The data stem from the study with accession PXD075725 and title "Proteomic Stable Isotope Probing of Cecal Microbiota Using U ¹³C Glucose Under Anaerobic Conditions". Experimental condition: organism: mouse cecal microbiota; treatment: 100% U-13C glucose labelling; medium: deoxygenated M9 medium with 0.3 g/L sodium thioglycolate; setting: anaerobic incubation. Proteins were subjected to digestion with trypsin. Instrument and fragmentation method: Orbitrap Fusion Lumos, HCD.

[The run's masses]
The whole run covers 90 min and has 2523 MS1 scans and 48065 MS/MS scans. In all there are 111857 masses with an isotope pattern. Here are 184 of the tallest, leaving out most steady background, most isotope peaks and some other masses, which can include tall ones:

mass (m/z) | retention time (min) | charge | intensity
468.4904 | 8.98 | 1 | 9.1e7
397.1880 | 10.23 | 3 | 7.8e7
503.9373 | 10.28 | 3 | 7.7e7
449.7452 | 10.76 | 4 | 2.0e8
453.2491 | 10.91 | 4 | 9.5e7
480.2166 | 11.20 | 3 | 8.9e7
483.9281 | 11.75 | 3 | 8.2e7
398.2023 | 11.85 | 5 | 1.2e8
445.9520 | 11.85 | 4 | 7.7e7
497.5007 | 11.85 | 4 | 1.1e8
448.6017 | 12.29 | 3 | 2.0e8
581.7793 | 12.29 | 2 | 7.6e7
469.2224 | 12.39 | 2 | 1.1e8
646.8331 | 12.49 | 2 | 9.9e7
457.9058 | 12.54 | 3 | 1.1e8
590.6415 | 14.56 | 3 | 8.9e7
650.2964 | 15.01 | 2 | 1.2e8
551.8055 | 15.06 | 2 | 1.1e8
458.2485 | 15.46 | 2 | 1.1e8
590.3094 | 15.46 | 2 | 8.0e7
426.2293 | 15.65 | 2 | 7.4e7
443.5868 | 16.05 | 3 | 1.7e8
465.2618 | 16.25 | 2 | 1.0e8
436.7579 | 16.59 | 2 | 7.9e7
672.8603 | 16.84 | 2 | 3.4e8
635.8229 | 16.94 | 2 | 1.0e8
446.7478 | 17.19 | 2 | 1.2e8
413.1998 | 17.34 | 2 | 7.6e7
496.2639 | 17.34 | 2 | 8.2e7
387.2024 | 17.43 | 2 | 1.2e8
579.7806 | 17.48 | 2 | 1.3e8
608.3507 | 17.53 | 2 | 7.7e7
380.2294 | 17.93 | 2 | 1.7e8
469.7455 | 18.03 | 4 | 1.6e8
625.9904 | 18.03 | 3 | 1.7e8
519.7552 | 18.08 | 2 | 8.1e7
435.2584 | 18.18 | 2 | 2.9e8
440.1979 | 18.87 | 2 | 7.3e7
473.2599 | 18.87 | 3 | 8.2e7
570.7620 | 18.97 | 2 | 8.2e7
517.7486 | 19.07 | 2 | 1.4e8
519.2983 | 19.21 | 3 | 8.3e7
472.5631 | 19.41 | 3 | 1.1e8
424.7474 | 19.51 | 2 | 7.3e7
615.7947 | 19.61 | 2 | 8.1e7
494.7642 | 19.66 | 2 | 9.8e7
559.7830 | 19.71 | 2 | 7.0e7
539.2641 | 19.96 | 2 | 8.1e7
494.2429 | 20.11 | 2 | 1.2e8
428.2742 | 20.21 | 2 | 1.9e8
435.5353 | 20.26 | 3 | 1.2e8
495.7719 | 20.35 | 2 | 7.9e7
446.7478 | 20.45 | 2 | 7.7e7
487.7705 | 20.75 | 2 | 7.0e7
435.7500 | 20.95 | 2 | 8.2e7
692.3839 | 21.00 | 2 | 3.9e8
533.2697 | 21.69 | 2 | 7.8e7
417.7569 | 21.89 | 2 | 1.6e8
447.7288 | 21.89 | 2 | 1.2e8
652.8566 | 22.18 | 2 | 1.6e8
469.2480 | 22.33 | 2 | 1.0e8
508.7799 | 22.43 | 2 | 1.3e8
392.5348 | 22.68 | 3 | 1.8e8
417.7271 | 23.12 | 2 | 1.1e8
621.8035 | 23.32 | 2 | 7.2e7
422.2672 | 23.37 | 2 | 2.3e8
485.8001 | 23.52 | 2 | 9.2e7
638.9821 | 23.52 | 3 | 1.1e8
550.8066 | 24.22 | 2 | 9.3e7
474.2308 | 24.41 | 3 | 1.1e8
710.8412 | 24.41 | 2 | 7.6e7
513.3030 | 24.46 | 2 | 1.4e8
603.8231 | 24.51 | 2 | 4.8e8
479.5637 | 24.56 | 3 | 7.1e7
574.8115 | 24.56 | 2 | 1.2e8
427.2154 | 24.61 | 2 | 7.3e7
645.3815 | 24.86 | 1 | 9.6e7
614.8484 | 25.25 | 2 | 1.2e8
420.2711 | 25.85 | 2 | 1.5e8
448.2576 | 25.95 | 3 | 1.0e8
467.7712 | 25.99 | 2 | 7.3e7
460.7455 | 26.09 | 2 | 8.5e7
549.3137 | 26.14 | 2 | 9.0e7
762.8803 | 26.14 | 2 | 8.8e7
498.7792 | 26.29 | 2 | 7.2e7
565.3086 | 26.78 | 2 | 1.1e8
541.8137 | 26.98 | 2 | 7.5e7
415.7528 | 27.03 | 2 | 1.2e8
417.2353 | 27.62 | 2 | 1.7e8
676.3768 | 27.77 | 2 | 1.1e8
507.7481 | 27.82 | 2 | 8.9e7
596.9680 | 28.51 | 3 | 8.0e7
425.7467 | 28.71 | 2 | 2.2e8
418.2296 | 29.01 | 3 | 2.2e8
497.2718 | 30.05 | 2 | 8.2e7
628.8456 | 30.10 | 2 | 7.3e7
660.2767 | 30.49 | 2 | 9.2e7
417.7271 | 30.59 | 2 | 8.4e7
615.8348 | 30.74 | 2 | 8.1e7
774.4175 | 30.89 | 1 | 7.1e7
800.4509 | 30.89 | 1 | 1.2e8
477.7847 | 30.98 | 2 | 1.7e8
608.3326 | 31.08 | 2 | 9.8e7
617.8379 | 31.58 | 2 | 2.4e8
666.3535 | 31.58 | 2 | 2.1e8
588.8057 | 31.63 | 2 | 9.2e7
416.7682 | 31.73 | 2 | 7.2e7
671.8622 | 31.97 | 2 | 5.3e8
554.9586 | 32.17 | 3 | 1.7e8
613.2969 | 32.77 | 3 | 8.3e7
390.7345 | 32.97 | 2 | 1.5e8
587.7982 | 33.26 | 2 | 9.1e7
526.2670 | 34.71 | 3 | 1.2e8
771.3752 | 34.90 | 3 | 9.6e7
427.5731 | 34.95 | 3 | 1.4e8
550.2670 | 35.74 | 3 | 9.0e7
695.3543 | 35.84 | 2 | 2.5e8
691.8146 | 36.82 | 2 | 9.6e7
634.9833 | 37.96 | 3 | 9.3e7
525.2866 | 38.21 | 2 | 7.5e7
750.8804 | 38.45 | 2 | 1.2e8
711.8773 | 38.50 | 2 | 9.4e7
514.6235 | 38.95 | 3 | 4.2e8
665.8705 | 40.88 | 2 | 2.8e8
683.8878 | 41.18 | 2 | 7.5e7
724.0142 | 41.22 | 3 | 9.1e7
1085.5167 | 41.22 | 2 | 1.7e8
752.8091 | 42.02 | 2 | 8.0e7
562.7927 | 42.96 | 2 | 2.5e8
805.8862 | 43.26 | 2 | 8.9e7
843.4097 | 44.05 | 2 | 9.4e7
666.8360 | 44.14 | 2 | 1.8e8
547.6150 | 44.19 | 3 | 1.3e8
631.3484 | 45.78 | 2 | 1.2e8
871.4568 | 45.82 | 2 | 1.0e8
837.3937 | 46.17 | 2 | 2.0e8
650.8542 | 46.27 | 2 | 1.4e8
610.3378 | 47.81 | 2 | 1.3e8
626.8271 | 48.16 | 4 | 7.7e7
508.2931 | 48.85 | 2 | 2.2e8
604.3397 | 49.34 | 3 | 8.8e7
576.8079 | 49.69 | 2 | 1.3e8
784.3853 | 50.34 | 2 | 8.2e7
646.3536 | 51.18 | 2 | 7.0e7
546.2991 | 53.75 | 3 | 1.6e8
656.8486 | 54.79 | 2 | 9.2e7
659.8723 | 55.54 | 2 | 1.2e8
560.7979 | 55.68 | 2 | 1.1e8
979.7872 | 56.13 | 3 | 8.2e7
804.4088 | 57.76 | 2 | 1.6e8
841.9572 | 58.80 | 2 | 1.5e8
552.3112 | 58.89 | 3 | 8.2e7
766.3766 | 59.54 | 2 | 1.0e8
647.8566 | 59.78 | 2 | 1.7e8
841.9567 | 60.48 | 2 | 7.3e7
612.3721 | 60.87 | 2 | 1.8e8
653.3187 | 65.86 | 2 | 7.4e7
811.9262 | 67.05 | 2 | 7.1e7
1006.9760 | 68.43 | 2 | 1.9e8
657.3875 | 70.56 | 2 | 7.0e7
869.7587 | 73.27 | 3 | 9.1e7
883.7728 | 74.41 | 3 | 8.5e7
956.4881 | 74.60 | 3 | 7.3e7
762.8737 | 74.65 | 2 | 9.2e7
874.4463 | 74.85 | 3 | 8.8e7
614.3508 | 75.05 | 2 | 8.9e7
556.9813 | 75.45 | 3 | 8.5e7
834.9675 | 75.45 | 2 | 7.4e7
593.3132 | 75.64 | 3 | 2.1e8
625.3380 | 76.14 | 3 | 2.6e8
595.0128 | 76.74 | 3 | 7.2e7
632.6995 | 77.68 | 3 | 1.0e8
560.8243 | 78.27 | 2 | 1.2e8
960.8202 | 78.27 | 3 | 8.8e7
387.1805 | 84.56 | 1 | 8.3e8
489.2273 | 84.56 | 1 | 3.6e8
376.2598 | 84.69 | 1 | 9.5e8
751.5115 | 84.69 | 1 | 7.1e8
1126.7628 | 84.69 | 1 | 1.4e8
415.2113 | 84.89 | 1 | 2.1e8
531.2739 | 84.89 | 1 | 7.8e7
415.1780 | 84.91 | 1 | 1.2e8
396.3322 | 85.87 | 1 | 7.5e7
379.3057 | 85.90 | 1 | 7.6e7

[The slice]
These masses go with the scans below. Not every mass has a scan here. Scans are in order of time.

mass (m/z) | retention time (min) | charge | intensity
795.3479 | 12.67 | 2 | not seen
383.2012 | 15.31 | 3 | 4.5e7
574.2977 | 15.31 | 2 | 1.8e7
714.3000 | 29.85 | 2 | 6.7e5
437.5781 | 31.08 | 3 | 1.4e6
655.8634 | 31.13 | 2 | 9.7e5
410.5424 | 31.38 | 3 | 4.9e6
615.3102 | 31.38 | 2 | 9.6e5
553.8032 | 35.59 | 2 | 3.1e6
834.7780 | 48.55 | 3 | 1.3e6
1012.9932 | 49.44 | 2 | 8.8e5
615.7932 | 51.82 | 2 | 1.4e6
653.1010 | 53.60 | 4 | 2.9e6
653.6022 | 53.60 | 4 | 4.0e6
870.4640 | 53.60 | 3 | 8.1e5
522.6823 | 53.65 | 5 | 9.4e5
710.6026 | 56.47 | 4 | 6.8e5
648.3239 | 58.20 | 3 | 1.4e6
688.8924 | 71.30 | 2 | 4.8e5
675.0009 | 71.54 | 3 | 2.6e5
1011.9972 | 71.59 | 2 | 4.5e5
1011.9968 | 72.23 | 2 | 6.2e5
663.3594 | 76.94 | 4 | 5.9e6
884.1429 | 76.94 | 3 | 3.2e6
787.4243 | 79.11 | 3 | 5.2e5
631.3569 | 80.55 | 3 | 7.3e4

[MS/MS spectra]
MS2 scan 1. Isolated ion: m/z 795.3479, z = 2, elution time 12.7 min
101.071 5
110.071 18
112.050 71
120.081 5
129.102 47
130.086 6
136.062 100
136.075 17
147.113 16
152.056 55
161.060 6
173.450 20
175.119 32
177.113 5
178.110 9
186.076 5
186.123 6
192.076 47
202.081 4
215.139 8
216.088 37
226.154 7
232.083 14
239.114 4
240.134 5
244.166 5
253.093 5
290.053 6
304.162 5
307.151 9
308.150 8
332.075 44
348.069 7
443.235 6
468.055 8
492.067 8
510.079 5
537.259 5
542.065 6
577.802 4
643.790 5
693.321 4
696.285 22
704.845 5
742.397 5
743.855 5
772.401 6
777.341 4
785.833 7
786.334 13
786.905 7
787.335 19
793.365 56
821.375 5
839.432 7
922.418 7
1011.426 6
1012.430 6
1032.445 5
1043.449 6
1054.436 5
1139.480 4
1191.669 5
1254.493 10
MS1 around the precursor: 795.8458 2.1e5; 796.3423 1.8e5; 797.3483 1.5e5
Call: no reliable match

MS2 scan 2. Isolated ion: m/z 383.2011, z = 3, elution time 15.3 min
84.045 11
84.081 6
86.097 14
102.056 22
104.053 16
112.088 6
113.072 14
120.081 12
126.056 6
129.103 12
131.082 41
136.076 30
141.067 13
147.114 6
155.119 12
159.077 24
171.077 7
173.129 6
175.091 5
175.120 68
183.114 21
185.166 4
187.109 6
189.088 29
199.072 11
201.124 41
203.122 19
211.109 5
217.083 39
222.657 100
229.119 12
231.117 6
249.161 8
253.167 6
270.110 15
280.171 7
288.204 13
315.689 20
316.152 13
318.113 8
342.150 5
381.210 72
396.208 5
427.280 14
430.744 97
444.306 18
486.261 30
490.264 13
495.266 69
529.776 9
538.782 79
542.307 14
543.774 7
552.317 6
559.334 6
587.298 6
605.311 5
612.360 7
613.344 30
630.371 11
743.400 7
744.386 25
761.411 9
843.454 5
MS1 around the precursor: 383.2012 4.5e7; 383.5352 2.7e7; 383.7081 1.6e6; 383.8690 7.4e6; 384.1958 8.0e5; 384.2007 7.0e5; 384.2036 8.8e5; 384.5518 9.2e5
Call: ASEVMADLRR
Certainty: 0.99
Assigned peaks:
84.045  immonium E-H2O
86.097  immonium L/I
102.056  immonium E
104.053  immonium M
112.088  immonium R-NH3
131.082  a2
141.067  b2-H2O
159.077  b2
175.120  y1
189.088  int SE-CO
199.072  int SE-H2O
201.124  int EV-CO
203.122  int VM-CO
211.109  int EV-H2O
217.083  int SE
222.657  y3++
229.119  int EV
231.117  int VM
270.110  b3-H2O
280.171  y4++
315.689  y5++
316.152  int SEV
318.113  int MAD
381.210  y6++
427.280  y3-NH3
430.744  y7++
444.306  y3
486.261  y8-H2O++
495.266  y8++
529.776  y9-H2O++
538.782  y9++
542.307  y4-NH3
559.334  y4
612.360  y5-H2O
613.344  y5-NH3
630.371  y5
743.400  y6-H2O
744.386  y6-NH3
761.411  y6
843.454  y7-NH3

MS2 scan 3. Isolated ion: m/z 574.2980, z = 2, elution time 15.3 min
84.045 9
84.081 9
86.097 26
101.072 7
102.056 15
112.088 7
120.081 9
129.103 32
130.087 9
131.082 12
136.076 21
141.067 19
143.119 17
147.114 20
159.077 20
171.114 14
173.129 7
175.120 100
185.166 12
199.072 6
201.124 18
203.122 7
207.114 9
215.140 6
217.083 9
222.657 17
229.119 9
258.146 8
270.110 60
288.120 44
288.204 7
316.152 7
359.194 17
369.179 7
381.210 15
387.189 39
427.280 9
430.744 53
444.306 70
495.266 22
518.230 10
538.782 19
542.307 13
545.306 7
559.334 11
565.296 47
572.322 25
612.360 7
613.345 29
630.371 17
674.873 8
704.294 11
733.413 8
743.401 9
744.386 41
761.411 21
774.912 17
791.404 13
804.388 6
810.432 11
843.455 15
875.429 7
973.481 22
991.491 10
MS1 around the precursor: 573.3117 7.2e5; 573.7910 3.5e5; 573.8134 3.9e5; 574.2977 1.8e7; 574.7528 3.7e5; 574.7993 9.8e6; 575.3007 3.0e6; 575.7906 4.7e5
Same neutral mass as scan 2, in a different charge state and at about the same time. The peaks in common include scan 2's y3, y4, y5, y6, y6++, y7++, y8++ and y9++.
Call: ASEVMADLRR
Certainty: 0.99
Assigned peaks:
84.045  immonium E-H2O
86.097  immonium L/I
102.056  immonium E
112.088  immonium R-NH3
131.082  a2
141.067  b2-H2O
159.077  b2
175.120  y1
199.072  int SE-H2O
201.124  int EV-CO
217.083  int SE
229.119  int EV
270.110  b3-H2O
288.120  b3
316.152  int SEV
359.194  a4
369.179  b4-H2O
381.210  y6++
387.189  b4
427.280  y3-NH3
430.744  y7++
444.306  y3
495.266  y8++
518.230  b5
538.782  y9++
542.307  y4-NH3
559.334  y4
565.296  parent-H2O++
612.360  y5-H2O
613.345  y5-NH3
630.371  y5
704.294  b7
743.401  y6-H2O
744.386  y6-NH3
761.411  y6
843.455  y7-NH3
973.481  b9

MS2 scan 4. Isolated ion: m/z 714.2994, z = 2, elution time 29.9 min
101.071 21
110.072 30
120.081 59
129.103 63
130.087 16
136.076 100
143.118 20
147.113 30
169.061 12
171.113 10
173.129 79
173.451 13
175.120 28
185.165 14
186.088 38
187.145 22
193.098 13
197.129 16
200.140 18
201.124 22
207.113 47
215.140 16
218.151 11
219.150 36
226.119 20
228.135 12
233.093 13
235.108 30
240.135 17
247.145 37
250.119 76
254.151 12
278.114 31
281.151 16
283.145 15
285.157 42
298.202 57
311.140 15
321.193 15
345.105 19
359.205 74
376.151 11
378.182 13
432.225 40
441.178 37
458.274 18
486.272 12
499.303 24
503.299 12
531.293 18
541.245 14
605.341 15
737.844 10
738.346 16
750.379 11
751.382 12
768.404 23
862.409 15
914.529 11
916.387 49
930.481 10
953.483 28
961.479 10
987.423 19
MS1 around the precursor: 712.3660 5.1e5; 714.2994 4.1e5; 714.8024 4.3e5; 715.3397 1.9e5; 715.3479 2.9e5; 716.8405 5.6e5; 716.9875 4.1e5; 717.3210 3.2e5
Call: NYYAPYDYC[+57.0215]AK
Certainty: 0.99
Assigned peaks:
129.103  y1-H2O
130.087  y1-NH3
136.076  immonium Y
147.113  y1
200.140  y2-H2O
201.124  y2-NH3
218.151  y2
250.119  a2
278.114  b2
376.151  int PYD
378.182  y3
441.178  b3
541.245  y4
916.387  y7
987.423  y8

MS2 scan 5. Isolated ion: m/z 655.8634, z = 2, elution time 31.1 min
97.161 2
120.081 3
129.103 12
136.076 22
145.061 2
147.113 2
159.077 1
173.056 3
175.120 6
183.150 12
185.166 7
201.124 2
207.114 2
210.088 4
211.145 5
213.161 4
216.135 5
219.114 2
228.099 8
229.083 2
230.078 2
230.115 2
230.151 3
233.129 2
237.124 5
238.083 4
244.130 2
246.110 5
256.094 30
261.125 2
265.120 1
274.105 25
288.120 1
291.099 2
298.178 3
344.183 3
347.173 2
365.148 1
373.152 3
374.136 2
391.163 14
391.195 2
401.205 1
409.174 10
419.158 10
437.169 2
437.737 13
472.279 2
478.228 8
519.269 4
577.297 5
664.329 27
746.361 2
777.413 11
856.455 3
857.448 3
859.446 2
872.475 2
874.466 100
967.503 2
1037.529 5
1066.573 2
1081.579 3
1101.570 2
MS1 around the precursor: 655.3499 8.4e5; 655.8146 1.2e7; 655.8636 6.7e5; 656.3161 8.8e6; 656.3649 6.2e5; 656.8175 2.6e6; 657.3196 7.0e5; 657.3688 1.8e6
Call: TKYEVTEILSK
Certainty: 0.60
Assigned peaks:
129.103  y1-H2O
136.076  immonium Y
147.113  y1
216.135  y2-H2O
230.151  b2
1081.579  y9

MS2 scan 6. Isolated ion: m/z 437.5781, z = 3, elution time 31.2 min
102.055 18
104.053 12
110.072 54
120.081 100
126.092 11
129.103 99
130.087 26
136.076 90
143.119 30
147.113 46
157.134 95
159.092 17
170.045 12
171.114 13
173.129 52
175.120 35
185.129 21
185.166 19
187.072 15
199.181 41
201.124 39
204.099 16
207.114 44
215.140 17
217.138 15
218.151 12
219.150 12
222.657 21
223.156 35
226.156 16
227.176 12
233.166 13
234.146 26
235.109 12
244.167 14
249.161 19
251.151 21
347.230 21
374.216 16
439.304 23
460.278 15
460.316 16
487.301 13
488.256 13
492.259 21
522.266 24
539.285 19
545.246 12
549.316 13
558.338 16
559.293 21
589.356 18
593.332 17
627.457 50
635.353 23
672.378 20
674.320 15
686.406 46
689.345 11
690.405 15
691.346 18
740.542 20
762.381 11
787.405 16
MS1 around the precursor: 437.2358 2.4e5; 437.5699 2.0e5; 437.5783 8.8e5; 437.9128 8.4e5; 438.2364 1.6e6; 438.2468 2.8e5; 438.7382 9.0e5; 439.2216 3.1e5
Call: TKYEVTEILSK
Certainty: 0.99
Assigned peaks:
102.055  immonium E
129.103  y1-H2O
130.087  y1-NH3
136.076  immonium Y
147.113  y1
234.146  y2
347.230  y3
460.316  y4
589.356  y5
690.405  y6

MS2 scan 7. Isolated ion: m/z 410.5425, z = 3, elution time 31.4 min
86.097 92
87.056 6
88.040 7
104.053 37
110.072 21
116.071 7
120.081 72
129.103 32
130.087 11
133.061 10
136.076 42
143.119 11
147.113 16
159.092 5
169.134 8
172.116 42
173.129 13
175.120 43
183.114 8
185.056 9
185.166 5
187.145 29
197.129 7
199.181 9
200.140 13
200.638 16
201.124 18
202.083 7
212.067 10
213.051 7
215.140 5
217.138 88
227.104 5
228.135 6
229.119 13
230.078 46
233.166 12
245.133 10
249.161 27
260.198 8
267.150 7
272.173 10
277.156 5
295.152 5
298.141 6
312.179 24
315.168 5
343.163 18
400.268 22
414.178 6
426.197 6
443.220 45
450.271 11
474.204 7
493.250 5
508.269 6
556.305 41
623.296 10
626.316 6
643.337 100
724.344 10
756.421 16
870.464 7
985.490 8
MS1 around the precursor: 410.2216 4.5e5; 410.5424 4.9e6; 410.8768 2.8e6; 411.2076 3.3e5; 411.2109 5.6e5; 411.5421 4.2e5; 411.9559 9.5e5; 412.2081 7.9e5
Call: MIDNISLMHR
Certainty: 0.99
Assigned peaks:
86.097  immonium L/I
87.056  immonium N
88.040  immonium D
104.053  immonium M
110.072  immonium H
173.129  int IS-CO
175.120  y1
183.114  int IS-H2O
200.140  int NI-CO
201.124  int IS
202.083  int DN-CO
217.138  a2
228.135  int NI
229.119  int ID
230.078  int DN
245.133  b2
295.152  y2-NH3
312.179  y2
315.168  int NIS
343.163  int IDN
426.197  y3-NH3
443.220  y3
474.204  b4
493.250  y8++
556.305  y4
626.316  y5-NH3
643.337  y5
756.421  y6
870.464  y7
985.490  y8

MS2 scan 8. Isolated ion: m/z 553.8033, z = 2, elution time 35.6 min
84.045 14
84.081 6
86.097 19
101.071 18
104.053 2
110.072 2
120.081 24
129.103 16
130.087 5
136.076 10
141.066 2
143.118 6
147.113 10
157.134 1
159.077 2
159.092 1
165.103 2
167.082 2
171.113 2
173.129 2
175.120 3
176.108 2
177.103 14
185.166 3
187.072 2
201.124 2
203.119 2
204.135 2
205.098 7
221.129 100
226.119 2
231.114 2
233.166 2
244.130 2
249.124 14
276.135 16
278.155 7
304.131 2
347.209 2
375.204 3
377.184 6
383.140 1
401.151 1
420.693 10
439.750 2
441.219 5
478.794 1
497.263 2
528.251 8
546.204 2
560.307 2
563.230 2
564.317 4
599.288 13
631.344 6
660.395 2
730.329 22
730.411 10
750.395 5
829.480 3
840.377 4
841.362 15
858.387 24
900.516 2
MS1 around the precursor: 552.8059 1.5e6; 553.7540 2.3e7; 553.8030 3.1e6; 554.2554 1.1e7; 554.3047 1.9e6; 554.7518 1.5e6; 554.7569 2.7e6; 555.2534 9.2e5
Call: IDKWFLER
Certainty: 0.45
Not ruled out: IDKWFIER (0.45)
Assigned peaks, assuming the first:
84.045  immonium E-H2O
84.081  immonium K-NH3
86.097  immonium L/I
120.081  immonium F
159.092  immonium W
175.120  y1
201.124  a2
439.750  y6++
497.263  y7++
564.317  y4
750.395  y5
Likely co-fragmented peptide: GFAVVADQIGK (2+, m/z 552.81): y1 147.113, y2 204.135, b2 205.098, b3 276.135, b4 375.204, y5 560.307, y6 631.344, y7 730.411, y8 829.480, y9 900.516

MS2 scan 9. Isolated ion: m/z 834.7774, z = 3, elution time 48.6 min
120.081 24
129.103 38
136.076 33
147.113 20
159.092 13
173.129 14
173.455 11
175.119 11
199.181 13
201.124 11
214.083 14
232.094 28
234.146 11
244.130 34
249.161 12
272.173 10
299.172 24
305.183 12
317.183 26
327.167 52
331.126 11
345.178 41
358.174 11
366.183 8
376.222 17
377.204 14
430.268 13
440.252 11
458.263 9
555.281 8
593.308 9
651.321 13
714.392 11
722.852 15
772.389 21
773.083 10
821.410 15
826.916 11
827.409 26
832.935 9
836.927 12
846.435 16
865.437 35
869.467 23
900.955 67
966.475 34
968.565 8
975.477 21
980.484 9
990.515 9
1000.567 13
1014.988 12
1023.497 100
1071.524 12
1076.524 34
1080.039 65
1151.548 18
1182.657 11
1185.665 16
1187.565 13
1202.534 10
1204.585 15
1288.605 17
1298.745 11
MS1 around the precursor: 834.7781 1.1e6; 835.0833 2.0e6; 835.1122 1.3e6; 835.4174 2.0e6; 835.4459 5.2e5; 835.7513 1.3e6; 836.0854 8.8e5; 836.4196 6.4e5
Call: IKELQQQVFALQTENQNLTEK
Certainty: 0.90
Assigned peaks:
120.081  immonium F
129.103  y1-H2O
147.113  y1
234.146  b4-NH3++
377.204  y3
846.435  y7
975.477  y8
1076.524  y9
1185.665  b10
1187.565  y10-NH3
1204.585  y10
1298.745  b11

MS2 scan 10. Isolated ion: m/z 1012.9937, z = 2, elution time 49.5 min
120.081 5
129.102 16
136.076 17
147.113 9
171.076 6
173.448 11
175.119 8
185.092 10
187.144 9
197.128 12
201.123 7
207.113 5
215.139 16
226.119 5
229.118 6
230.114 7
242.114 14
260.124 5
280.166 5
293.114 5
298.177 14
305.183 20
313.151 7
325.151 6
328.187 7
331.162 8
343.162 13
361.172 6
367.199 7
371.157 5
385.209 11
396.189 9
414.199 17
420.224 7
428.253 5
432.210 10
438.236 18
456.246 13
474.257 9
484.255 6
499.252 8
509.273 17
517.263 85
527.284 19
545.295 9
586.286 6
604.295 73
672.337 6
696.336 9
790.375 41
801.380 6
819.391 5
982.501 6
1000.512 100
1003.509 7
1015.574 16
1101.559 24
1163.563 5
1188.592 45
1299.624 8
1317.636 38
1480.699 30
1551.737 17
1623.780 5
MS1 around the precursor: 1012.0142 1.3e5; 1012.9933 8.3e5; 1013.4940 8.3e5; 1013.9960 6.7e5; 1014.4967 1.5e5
Call: LTTSAAYESTPIWSPDGTK
Certainty: 0.99
Assigned peaks:
129.102  y1-H2O
136.076  immonium Y
147.113  y1
185.092  int SP
187.144  a2
197.128  b2-H2O
215.139  b2
230.114  int SAA
242.114  int TSA-H2O
260.124  int TSA
293.114  int YE
298.177  b3-H2O
305.183  y3
331.162  int TSAA
361.172  int TTSA
371.157  int PDGT
385.209  b4-H2O
456.246  b5-H2O
474.257  b5
484.255  int PIWS
499.252  y5-H2O
517.263  y5
527.284  b6-H2O
545.295  b6
586.286  y6-H2O
604.295  y6
696.336  int PIWSPD
790.375  y7
819.391  b8-H2O
982.501  y9-H2O
1000.512  y9
1101.559  y10
1188.592  y11
1299.624  y12-H2O
1317.636  y12
1480.699  y13
1551.737  y14

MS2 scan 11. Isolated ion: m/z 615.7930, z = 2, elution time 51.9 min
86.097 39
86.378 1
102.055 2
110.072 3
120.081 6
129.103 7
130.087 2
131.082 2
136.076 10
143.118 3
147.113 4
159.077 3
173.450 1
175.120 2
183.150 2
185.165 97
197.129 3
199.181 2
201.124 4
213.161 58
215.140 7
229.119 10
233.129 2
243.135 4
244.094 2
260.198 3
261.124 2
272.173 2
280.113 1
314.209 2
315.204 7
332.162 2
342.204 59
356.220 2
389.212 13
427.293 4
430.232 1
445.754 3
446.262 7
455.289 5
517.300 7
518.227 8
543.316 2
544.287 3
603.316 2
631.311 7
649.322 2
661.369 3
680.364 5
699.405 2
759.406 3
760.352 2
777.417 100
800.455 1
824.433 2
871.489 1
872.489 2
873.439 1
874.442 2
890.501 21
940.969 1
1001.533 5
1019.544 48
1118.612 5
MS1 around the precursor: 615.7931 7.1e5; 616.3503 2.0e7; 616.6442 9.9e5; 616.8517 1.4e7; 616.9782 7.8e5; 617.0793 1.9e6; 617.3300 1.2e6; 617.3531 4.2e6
Call: GADYYFEIPR
Certainty: 0.45
Assigned peaks:
86.097  immonium L/I
102.055  immonium E
120.081  immonium F
136.076  immonium Y
175.120  y1
244.094  b3
272.173  y2
661.369  y5
824.433  y6
Likely co-fragmented peptide: IVELPYAGELK (2+, m/z 616.35): y1 147.113, b2 213.161, y2 260.198, b3 342.204, y4 446.262, b4 455.289, y5 517.300, y6 680.364, y7 777.417, y8 890.501, y9 1019.544, y10 1118.612

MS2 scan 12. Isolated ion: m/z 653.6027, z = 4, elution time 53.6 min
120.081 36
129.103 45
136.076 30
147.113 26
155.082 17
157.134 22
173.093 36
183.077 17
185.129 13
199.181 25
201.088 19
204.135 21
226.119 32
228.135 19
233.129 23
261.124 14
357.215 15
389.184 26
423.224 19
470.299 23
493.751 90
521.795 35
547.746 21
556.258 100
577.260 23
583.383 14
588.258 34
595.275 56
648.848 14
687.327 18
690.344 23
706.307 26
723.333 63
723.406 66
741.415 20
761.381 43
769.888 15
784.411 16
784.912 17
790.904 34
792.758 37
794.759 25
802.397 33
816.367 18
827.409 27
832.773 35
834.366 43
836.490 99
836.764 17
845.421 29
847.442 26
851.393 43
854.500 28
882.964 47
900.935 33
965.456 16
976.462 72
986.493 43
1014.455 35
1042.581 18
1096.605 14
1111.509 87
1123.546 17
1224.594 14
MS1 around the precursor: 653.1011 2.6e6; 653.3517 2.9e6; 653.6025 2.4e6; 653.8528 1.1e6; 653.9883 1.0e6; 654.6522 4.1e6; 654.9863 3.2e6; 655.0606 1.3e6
Call: LNEEEKKAEVFLHPEEVSLAIGK selected as M+2
Certainty: 0.60
Assigned peaks:
120.081  immonium F
129.103  y1-H2O
147.113  y1
204.135  y2
228.135  b2
521.795  y10++
648.848  parent-NH3++++
784.411  b13++
784.912  b13++ 13C
794.759  y21+++
832.773  y22+++
1042.581  y10

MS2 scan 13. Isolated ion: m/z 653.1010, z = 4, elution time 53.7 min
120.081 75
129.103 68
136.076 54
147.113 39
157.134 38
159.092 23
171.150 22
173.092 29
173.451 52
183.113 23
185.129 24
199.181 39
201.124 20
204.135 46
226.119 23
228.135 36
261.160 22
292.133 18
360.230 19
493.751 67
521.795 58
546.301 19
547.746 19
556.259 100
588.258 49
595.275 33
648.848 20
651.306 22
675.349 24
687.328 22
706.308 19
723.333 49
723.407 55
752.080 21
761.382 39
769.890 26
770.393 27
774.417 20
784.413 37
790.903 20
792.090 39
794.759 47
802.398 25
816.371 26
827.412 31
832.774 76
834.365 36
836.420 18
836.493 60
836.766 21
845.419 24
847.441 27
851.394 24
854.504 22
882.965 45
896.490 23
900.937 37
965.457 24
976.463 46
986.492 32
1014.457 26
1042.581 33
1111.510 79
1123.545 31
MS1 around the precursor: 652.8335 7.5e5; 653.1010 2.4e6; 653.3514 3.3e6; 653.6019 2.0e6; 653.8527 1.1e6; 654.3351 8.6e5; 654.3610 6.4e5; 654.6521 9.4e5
Call: LNEEEKKAEVFLHPEEVSLAIGK
Certainty: 0.60
Assigned peaks:
120.081  immonium F
129.103  y1-H2O
147.113  y1
204.135  y2
228.135  b2
360.230  int VFL
521.795  y10++
648.848  parent-NH3++++
784.413  b13++
794.759  y21+++
832.774  y22+++
1042.581  y10

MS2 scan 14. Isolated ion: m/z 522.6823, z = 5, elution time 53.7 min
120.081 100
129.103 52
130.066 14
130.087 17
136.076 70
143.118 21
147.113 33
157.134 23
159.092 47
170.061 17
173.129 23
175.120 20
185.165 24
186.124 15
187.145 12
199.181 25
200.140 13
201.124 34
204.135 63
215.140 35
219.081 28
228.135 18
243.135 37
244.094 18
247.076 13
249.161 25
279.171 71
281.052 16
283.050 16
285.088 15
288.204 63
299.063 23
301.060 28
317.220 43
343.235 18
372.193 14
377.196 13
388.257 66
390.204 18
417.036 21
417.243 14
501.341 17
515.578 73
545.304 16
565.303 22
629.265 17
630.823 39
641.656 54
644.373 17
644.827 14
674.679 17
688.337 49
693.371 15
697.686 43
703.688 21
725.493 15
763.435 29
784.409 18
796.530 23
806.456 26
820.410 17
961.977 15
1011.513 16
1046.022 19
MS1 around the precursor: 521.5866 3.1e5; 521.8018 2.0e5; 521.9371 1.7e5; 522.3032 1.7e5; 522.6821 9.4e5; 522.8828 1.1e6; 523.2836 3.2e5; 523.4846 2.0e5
Call: LNEEEKKAEVFLHPEEVSLAIGK
Certainty: 0.90
Assigned peaks:
120.081  immonium F
129.103  y1-H2O
130.087  y1-NH3
147.113  y1
186.124  y2-H2O
200.140  a2
204.135  y2
228.135  b2
317.220  y3
388.257  y4
501.341  y5
641.656  b16+++
674.679  b17+++
703.688  b18+++
784.409  b13++
961.977  b16++
1011.513  b17++
1046.022  b18-H2O++

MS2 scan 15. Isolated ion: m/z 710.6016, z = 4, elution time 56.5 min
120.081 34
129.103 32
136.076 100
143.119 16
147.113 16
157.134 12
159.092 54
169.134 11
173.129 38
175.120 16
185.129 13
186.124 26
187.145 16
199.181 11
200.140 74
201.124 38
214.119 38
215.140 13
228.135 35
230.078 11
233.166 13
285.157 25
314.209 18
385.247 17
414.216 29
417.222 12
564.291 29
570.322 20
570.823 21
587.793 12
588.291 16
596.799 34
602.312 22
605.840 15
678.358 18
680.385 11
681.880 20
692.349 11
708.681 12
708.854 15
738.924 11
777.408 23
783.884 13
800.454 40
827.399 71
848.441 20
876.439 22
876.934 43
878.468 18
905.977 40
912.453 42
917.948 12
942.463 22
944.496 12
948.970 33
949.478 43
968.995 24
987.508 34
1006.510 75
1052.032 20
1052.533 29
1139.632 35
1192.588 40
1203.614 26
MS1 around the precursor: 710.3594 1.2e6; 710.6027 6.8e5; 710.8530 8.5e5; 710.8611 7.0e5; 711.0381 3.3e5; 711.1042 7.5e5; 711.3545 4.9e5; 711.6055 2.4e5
Call: YSISNTAEYGDYITGEKIITDETKK
Certainty: 0.60
Assigned peaks:
129.103  y1-H2O
136.076  immonium Y
147.113  y1
602.312  y5-H2O
681.880  y12++
905.977  y16++
987.508  y17++
1052.032  y18++
1052.533  y18++ 13C
Likely co-fragmented peptide: NLWGTANVFGNAR (2+, m/z 710.36): y1 175.120, b2 228.135, b3 414.216, y4 417.222, y5 564.291, y7 777.408, y8 848.441, y10 1006.510, y11 1192.588

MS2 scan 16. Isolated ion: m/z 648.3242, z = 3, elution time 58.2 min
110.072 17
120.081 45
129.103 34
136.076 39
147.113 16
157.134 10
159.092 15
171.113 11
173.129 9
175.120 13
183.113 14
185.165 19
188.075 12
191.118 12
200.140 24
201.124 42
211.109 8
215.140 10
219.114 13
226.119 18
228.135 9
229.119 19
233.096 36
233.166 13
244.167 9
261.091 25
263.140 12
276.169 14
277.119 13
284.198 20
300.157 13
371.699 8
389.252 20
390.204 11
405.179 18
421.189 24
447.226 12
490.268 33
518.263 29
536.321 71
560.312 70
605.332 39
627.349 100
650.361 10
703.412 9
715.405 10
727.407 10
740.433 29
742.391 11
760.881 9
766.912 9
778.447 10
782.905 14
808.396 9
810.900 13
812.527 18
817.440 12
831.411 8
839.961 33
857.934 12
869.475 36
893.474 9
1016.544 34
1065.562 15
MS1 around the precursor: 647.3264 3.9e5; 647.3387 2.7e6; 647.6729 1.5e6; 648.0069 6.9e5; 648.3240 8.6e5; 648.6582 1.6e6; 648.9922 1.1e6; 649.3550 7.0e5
Call: EVVFKDMSNDEIFITR
Certainty: 0.99
Assigned peaks:
120.081  immonium F
175.120  y1
201.124  a2
211.109  b2-H2O
229.119  b2
276.169  y2
389.252  y3
390.204  int EIF
490.268  int VFKD
536.321  y4
778.447  y6
808.396  y13++
831.411  b7-H2O
857.934  y14++
893.474  y7

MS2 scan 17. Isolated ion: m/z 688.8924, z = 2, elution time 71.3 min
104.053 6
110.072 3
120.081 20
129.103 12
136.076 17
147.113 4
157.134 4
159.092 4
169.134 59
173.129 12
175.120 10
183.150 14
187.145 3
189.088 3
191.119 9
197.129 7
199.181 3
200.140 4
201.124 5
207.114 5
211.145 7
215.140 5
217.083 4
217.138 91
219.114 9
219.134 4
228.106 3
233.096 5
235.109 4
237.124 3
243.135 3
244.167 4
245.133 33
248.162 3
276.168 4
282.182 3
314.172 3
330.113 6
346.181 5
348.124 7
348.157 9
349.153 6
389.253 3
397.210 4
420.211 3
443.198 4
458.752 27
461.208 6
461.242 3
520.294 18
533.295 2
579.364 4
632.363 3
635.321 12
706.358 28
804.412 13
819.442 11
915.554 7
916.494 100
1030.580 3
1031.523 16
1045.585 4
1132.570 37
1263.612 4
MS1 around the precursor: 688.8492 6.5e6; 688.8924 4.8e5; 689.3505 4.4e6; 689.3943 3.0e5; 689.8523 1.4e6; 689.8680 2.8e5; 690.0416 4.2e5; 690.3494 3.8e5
Call: YANIGDIIVATVK
Certainty: 0.90
Assigned peaks:
129.103  y1-H2O
136.076  immonium Y
147.113  y1
207.114  a2
235.109  b2
349.153  b3
915.554  y9
Likely co-fragmented peptide: IMTDPIADMLTR (2+, m/z 688.85): y1 175.120, b2 245.133, y2 276.168, b3 346.181, y3 389.253, b4 461.208, y4 520.294, y5 635.321, y6 706.358, y7 819.442, y8 916.494, y9 1031.523, y10 1132.570, y11 1263.612

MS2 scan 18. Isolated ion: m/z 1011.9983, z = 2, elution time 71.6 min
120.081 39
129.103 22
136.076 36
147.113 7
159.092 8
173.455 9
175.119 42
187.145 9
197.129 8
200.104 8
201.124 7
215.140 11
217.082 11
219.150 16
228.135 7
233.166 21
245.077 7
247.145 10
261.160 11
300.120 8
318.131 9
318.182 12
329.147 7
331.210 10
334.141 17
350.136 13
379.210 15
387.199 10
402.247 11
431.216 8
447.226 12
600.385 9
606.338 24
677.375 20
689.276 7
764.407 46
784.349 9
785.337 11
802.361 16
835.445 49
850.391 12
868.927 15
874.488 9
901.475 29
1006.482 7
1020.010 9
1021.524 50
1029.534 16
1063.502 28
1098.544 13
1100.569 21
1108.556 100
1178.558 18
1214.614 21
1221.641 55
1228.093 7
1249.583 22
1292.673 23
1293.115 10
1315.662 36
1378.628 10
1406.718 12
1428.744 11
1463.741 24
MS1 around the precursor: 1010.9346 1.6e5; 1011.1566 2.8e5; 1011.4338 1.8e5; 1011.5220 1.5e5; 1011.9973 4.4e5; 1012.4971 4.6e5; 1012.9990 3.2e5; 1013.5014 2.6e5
Call: ITDTEGNALSWASAGGLGFR
Certainty: 0.99
Assigned peaks:
120.081  immonium F
159.092  immonium W
175.119  y1
187.145  a2
197.129  b2-H2O
201.124  int LS
215.140  b2
217.082  int TD
228.135  int GGL
300.120  int TDT-H2O
318.131  int TDT
318.182  int LGF
379.210  y3
431.216  b4
606.338  y6
677.375  y7
764.407  y8
784.349  b8-H2O
785.337  b8-NH3
802.361  b8
835.445  y9
1021.524  y10
1108.556  y11
1221.641  y12
1292.673  y13
1406.718  y14
1463.741  y15

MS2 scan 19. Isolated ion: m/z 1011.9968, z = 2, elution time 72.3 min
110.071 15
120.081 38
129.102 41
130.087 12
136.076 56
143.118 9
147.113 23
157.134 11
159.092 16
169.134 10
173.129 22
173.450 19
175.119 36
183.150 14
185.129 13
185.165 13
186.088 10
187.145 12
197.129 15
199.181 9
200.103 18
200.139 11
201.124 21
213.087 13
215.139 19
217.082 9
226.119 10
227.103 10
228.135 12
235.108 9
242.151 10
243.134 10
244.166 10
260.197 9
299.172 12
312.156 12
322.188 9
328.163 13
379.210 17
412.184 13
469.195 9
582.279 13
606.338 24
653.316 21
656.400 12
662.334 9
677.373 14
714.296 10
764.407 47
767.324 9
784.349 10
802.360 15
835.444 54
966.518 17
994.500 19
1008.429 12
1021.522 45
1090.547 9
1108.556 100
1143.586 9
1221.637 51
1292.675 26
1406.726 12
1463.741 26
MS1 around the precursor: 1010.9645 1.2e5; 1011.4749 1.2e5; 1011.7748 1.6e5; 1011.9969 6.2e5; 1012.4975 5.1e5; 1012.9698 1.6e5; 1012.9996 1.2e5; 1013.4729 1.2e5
The same precursor as scan 18. The peaks in common include that scan's y8, y9, y10, y11, y12, y13, y14 and y15.
Call: ITDTEGNALSWASAGGLGFR
Certainty: 0.99
Assigned peaks:
120.081  immonium F
157.134  int AL-CO
159.092  immonium W
173.129  int LS-CO
175.119  y1
185.129  int AL
186.088  int NA
187.145  a2
197.129  b2-H2O
201.124  int LS
215.139  b2
217.082  int TD
228.135  int GGL
299.172  int NAL
312.156  b3-H2O
322.188  y2
379.210  y3
606.338  y6
677.373  y7
714.296  b7-NH3
764.407  y8
784.349  b8-H2O
802.360  b8
835.444  y9
1021.522  y10
1090.547  y11-H2O
1108.556  y11
1221.637  y12
1292.675  y13
1406.726  y14
1463.741  y15

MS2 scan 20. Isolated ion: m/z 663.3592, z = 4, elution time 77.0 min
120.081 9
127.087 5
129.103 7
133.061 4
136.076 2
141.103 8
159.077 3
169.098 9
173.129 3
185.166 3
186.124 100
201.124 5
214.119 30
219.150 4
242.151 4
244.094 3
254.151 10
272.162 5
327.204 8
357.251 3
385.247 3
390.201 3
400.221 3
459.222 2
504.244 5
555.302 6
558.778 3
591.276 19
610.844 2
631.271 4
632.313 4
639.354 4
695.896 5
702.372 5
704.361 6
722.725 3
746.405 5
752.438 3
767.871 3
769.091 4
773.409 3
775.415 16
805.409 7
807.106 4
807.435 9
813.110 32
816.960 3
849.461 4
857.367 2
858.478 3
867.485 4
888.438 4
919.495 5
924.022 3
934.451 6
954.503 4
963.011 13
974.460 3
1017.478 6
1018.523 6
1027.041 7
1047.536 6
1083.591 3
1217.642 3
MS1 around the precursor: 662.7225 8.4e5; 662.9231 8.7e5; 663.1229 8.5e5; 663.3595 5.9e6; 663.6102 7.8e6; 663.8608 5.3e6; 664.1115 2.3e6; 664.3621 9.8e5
Call: NVISALQSGANKLHGILETLSNKEN
Certainty: 0.99
Assigned peaks:
133.061  y1
159.077  int SA
173.129  int IS-CO
186.124  a2
201.124  int IS
214.119  b2
242.151  int LQ
244.094  y2-H2O
254.151  int ISA-H2O
272.162  int ISA
327.204  b3
385.247  int ISAL
390.201  y3
400.221  int SALQ
459.222  int SNKE
504.244  y4
591.276  y5
704.361  y6
722.725  y20+++
746.405  y21+++
775.415  y22+++
805.409  y7
813.110  y23+++
919.495  y17++
934.451  y8
954.503  y18-NH3++
963.011  y18++
1018.523  y19-NH3++
1027.041  y19++
1047.536  y9
1083.591  y20++
1217.642  y11

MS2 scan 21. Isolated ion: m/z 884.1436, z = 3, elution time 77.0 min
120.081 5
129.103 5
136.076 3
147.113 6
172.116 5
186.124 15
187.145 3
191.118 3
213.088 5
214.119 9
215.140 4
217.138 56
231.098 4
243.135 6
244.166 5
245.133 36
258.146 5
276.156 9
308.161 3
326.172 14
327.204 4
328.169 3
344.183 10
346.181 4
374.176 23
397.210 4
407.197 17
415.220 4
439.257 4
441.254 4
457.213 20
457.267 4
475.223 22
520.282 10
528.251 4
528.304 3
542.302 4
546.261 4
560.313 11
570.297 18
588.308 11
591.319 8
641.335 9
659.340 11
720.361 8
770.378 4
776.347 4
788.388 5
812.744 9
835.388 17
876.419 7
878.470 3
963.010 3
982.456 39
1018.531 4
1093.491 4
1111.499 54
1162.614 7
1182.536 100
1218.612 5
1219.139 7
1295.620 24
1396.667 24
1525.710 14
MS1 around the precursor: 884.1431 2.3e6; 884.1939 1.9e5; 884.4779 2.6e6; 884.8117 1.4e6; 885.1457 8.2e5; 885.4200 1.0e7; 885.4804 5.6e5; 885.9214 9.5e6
The same neutral mass as scan 20, in a different charge state and at about the same time. The peaks in common include that scan's b2, b3 and y18++.
Call: NVISALQSGANKLHGILETLSNKEN
Certainty: 0.60
Assigned peaks:
186.124  a2
214.119  b2
327.204  b3
397.210  b4-NH3
878.470  parent-NH3+++
963.010  y18++
1018.531  y19-NH3++
1162.614  y22++

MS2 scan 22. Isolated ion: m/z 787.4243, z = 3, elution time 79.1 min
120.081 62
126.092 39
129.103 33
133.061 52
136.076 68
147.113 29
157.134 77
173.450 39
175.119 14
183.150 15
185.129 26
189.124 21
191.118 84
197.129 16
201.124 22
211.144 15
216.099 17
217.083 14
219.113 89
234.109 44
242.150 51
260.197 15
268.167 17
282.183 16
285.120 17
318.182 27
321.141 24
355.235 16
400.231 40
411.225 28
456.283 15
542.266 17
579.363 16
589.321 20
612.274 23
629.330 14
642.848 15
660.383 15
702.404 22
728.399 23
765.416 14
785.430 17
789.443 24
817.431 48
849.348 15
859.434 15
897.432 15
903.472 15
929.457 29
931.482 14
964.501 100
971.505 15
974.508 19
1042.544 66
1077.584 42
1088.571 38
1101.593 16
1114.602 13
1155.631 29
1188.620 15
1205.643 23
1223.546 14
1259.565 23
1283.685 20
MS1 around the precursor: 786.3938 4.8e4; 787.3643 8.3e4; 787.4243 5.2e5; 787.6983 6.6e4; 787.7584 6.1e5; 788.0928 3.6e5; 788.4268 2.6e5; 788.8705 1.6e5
Call: AIGLESDKDIIQIFDLAEEIK
Certainty: 0.99
Assigned peaks:
120.081  immonium F
129.103  y1-H2O
147.113  y1
157.134  a2
185.129  b2
217.083  int ES
242.150  b3
260.197  y2
355.235  b4
589.321  y5
702.404  y6
765.416  y13-NH3++
817.431  y7
929.457  b9
964.501  y8
1042.544  b10
1077.584  y9
1088.571  y19++
1155.631  b11
1188.620  y10-NH3
1205.643  y10
1283.685  b12

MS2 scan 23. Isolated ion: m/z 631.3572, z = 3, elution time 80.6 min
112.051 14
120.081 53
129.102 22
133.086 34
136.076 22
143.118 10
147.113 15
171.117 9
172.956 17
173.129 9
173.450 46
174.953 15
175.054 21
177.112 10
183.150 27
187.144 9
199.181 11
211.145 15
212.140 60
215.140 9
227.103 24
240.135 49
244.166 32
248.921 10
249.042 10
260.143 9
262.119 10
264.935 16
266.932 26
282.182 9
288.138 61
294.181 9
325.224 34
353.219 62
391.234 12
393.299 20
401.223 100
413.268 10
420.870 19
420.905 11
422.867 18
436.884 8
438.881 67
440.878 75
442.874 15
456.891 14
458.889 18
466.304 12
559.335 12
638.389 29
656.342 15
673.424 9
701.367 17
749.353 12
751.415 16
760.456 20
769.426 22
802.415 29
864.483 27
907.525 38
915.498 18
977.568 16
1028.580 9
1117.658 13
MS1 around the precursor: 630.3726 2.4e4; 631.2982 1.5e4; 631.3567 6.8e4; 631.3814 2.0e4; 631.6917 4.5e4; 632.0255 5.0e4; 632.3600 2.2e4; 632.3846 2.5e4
Call: KDPIALPEILTYFFPK
Certainty: 0.99
Assigned peaks:
120.081  immonium F
129.102  y1-H2O
136.076  immonium Y
147.113  y1
227.103  b2-NH3
244.166  y2
282.182  int PIA
391.234  y3
638.389  b6
701.367  y5
751.415  b13++
802.415  y6
864.483  b8
915.498  y7
977.568  b9
1028.580  y8

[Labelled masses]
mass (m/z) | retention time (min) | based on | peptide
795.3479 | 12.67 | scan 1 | unassigned
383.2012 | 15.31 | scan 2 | ASEVMADLRR
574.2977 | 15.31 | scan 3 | ASEVMADLRR
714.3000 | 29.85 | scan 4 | NYYAPYDYC[+57.0215]AK
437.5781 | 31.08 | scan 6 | TKYEVTEILSK
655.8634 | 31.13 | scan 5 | TKYEVTEILSK (uncertain)
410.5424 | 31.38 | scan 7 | MIDNISLMHR
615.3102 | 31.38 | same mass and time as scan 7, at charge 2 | MIDNISLMHR
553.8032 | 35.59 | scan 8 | IDKWFLER (I or L uncertain)
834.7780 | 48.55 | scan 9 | IKELQQQVFALQTENQNLTEK
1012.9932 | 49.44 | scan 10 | LTTSAAYESTPIWSPDGTK
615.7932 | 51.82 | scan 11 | GADYYFEIPR (only a guess)
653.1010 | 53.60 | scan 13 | LNEEEKKAEVFLHPEEVSLAIGK (uncertain)
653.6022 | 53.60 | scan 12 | LNEEEKKAEVFLHPEEVSLAIGK selected as M+2 (uncertain)
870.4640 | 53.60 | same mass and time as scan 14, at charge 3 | LNEEEKKAEVFLHPEEVSLAIGK
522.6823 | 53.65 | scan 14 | LNEEEKKAEVFLHPEEVSLAIGK
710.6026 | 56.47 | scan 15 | YSISNTAEYGDYITGEKIITDETKK (uncertain)
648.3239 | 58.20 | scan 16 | EVVFKDMSNDEIFITR
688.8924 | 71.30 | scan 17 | YANIGDIIVATVK
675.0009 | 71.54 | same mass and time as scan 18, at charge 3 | ITDTEGNALSWASAGGLGFR
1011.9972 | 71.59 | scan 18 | ITDTEGNALSWASAGGLGFR
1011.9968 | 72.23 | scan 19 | ITDTEGNALSWASAGGLGFR
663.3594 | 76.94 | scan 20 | NVISALQSGANKLHGILETLSNKEN
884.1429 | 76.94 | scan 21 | NVISALQSGANKLHGILETLSNKEN (uncertain)
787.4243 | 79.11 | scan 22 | AIGLESDKDIIQIFDLAEEIK
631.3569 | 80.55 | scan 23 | KDPIALPEILTYFFPK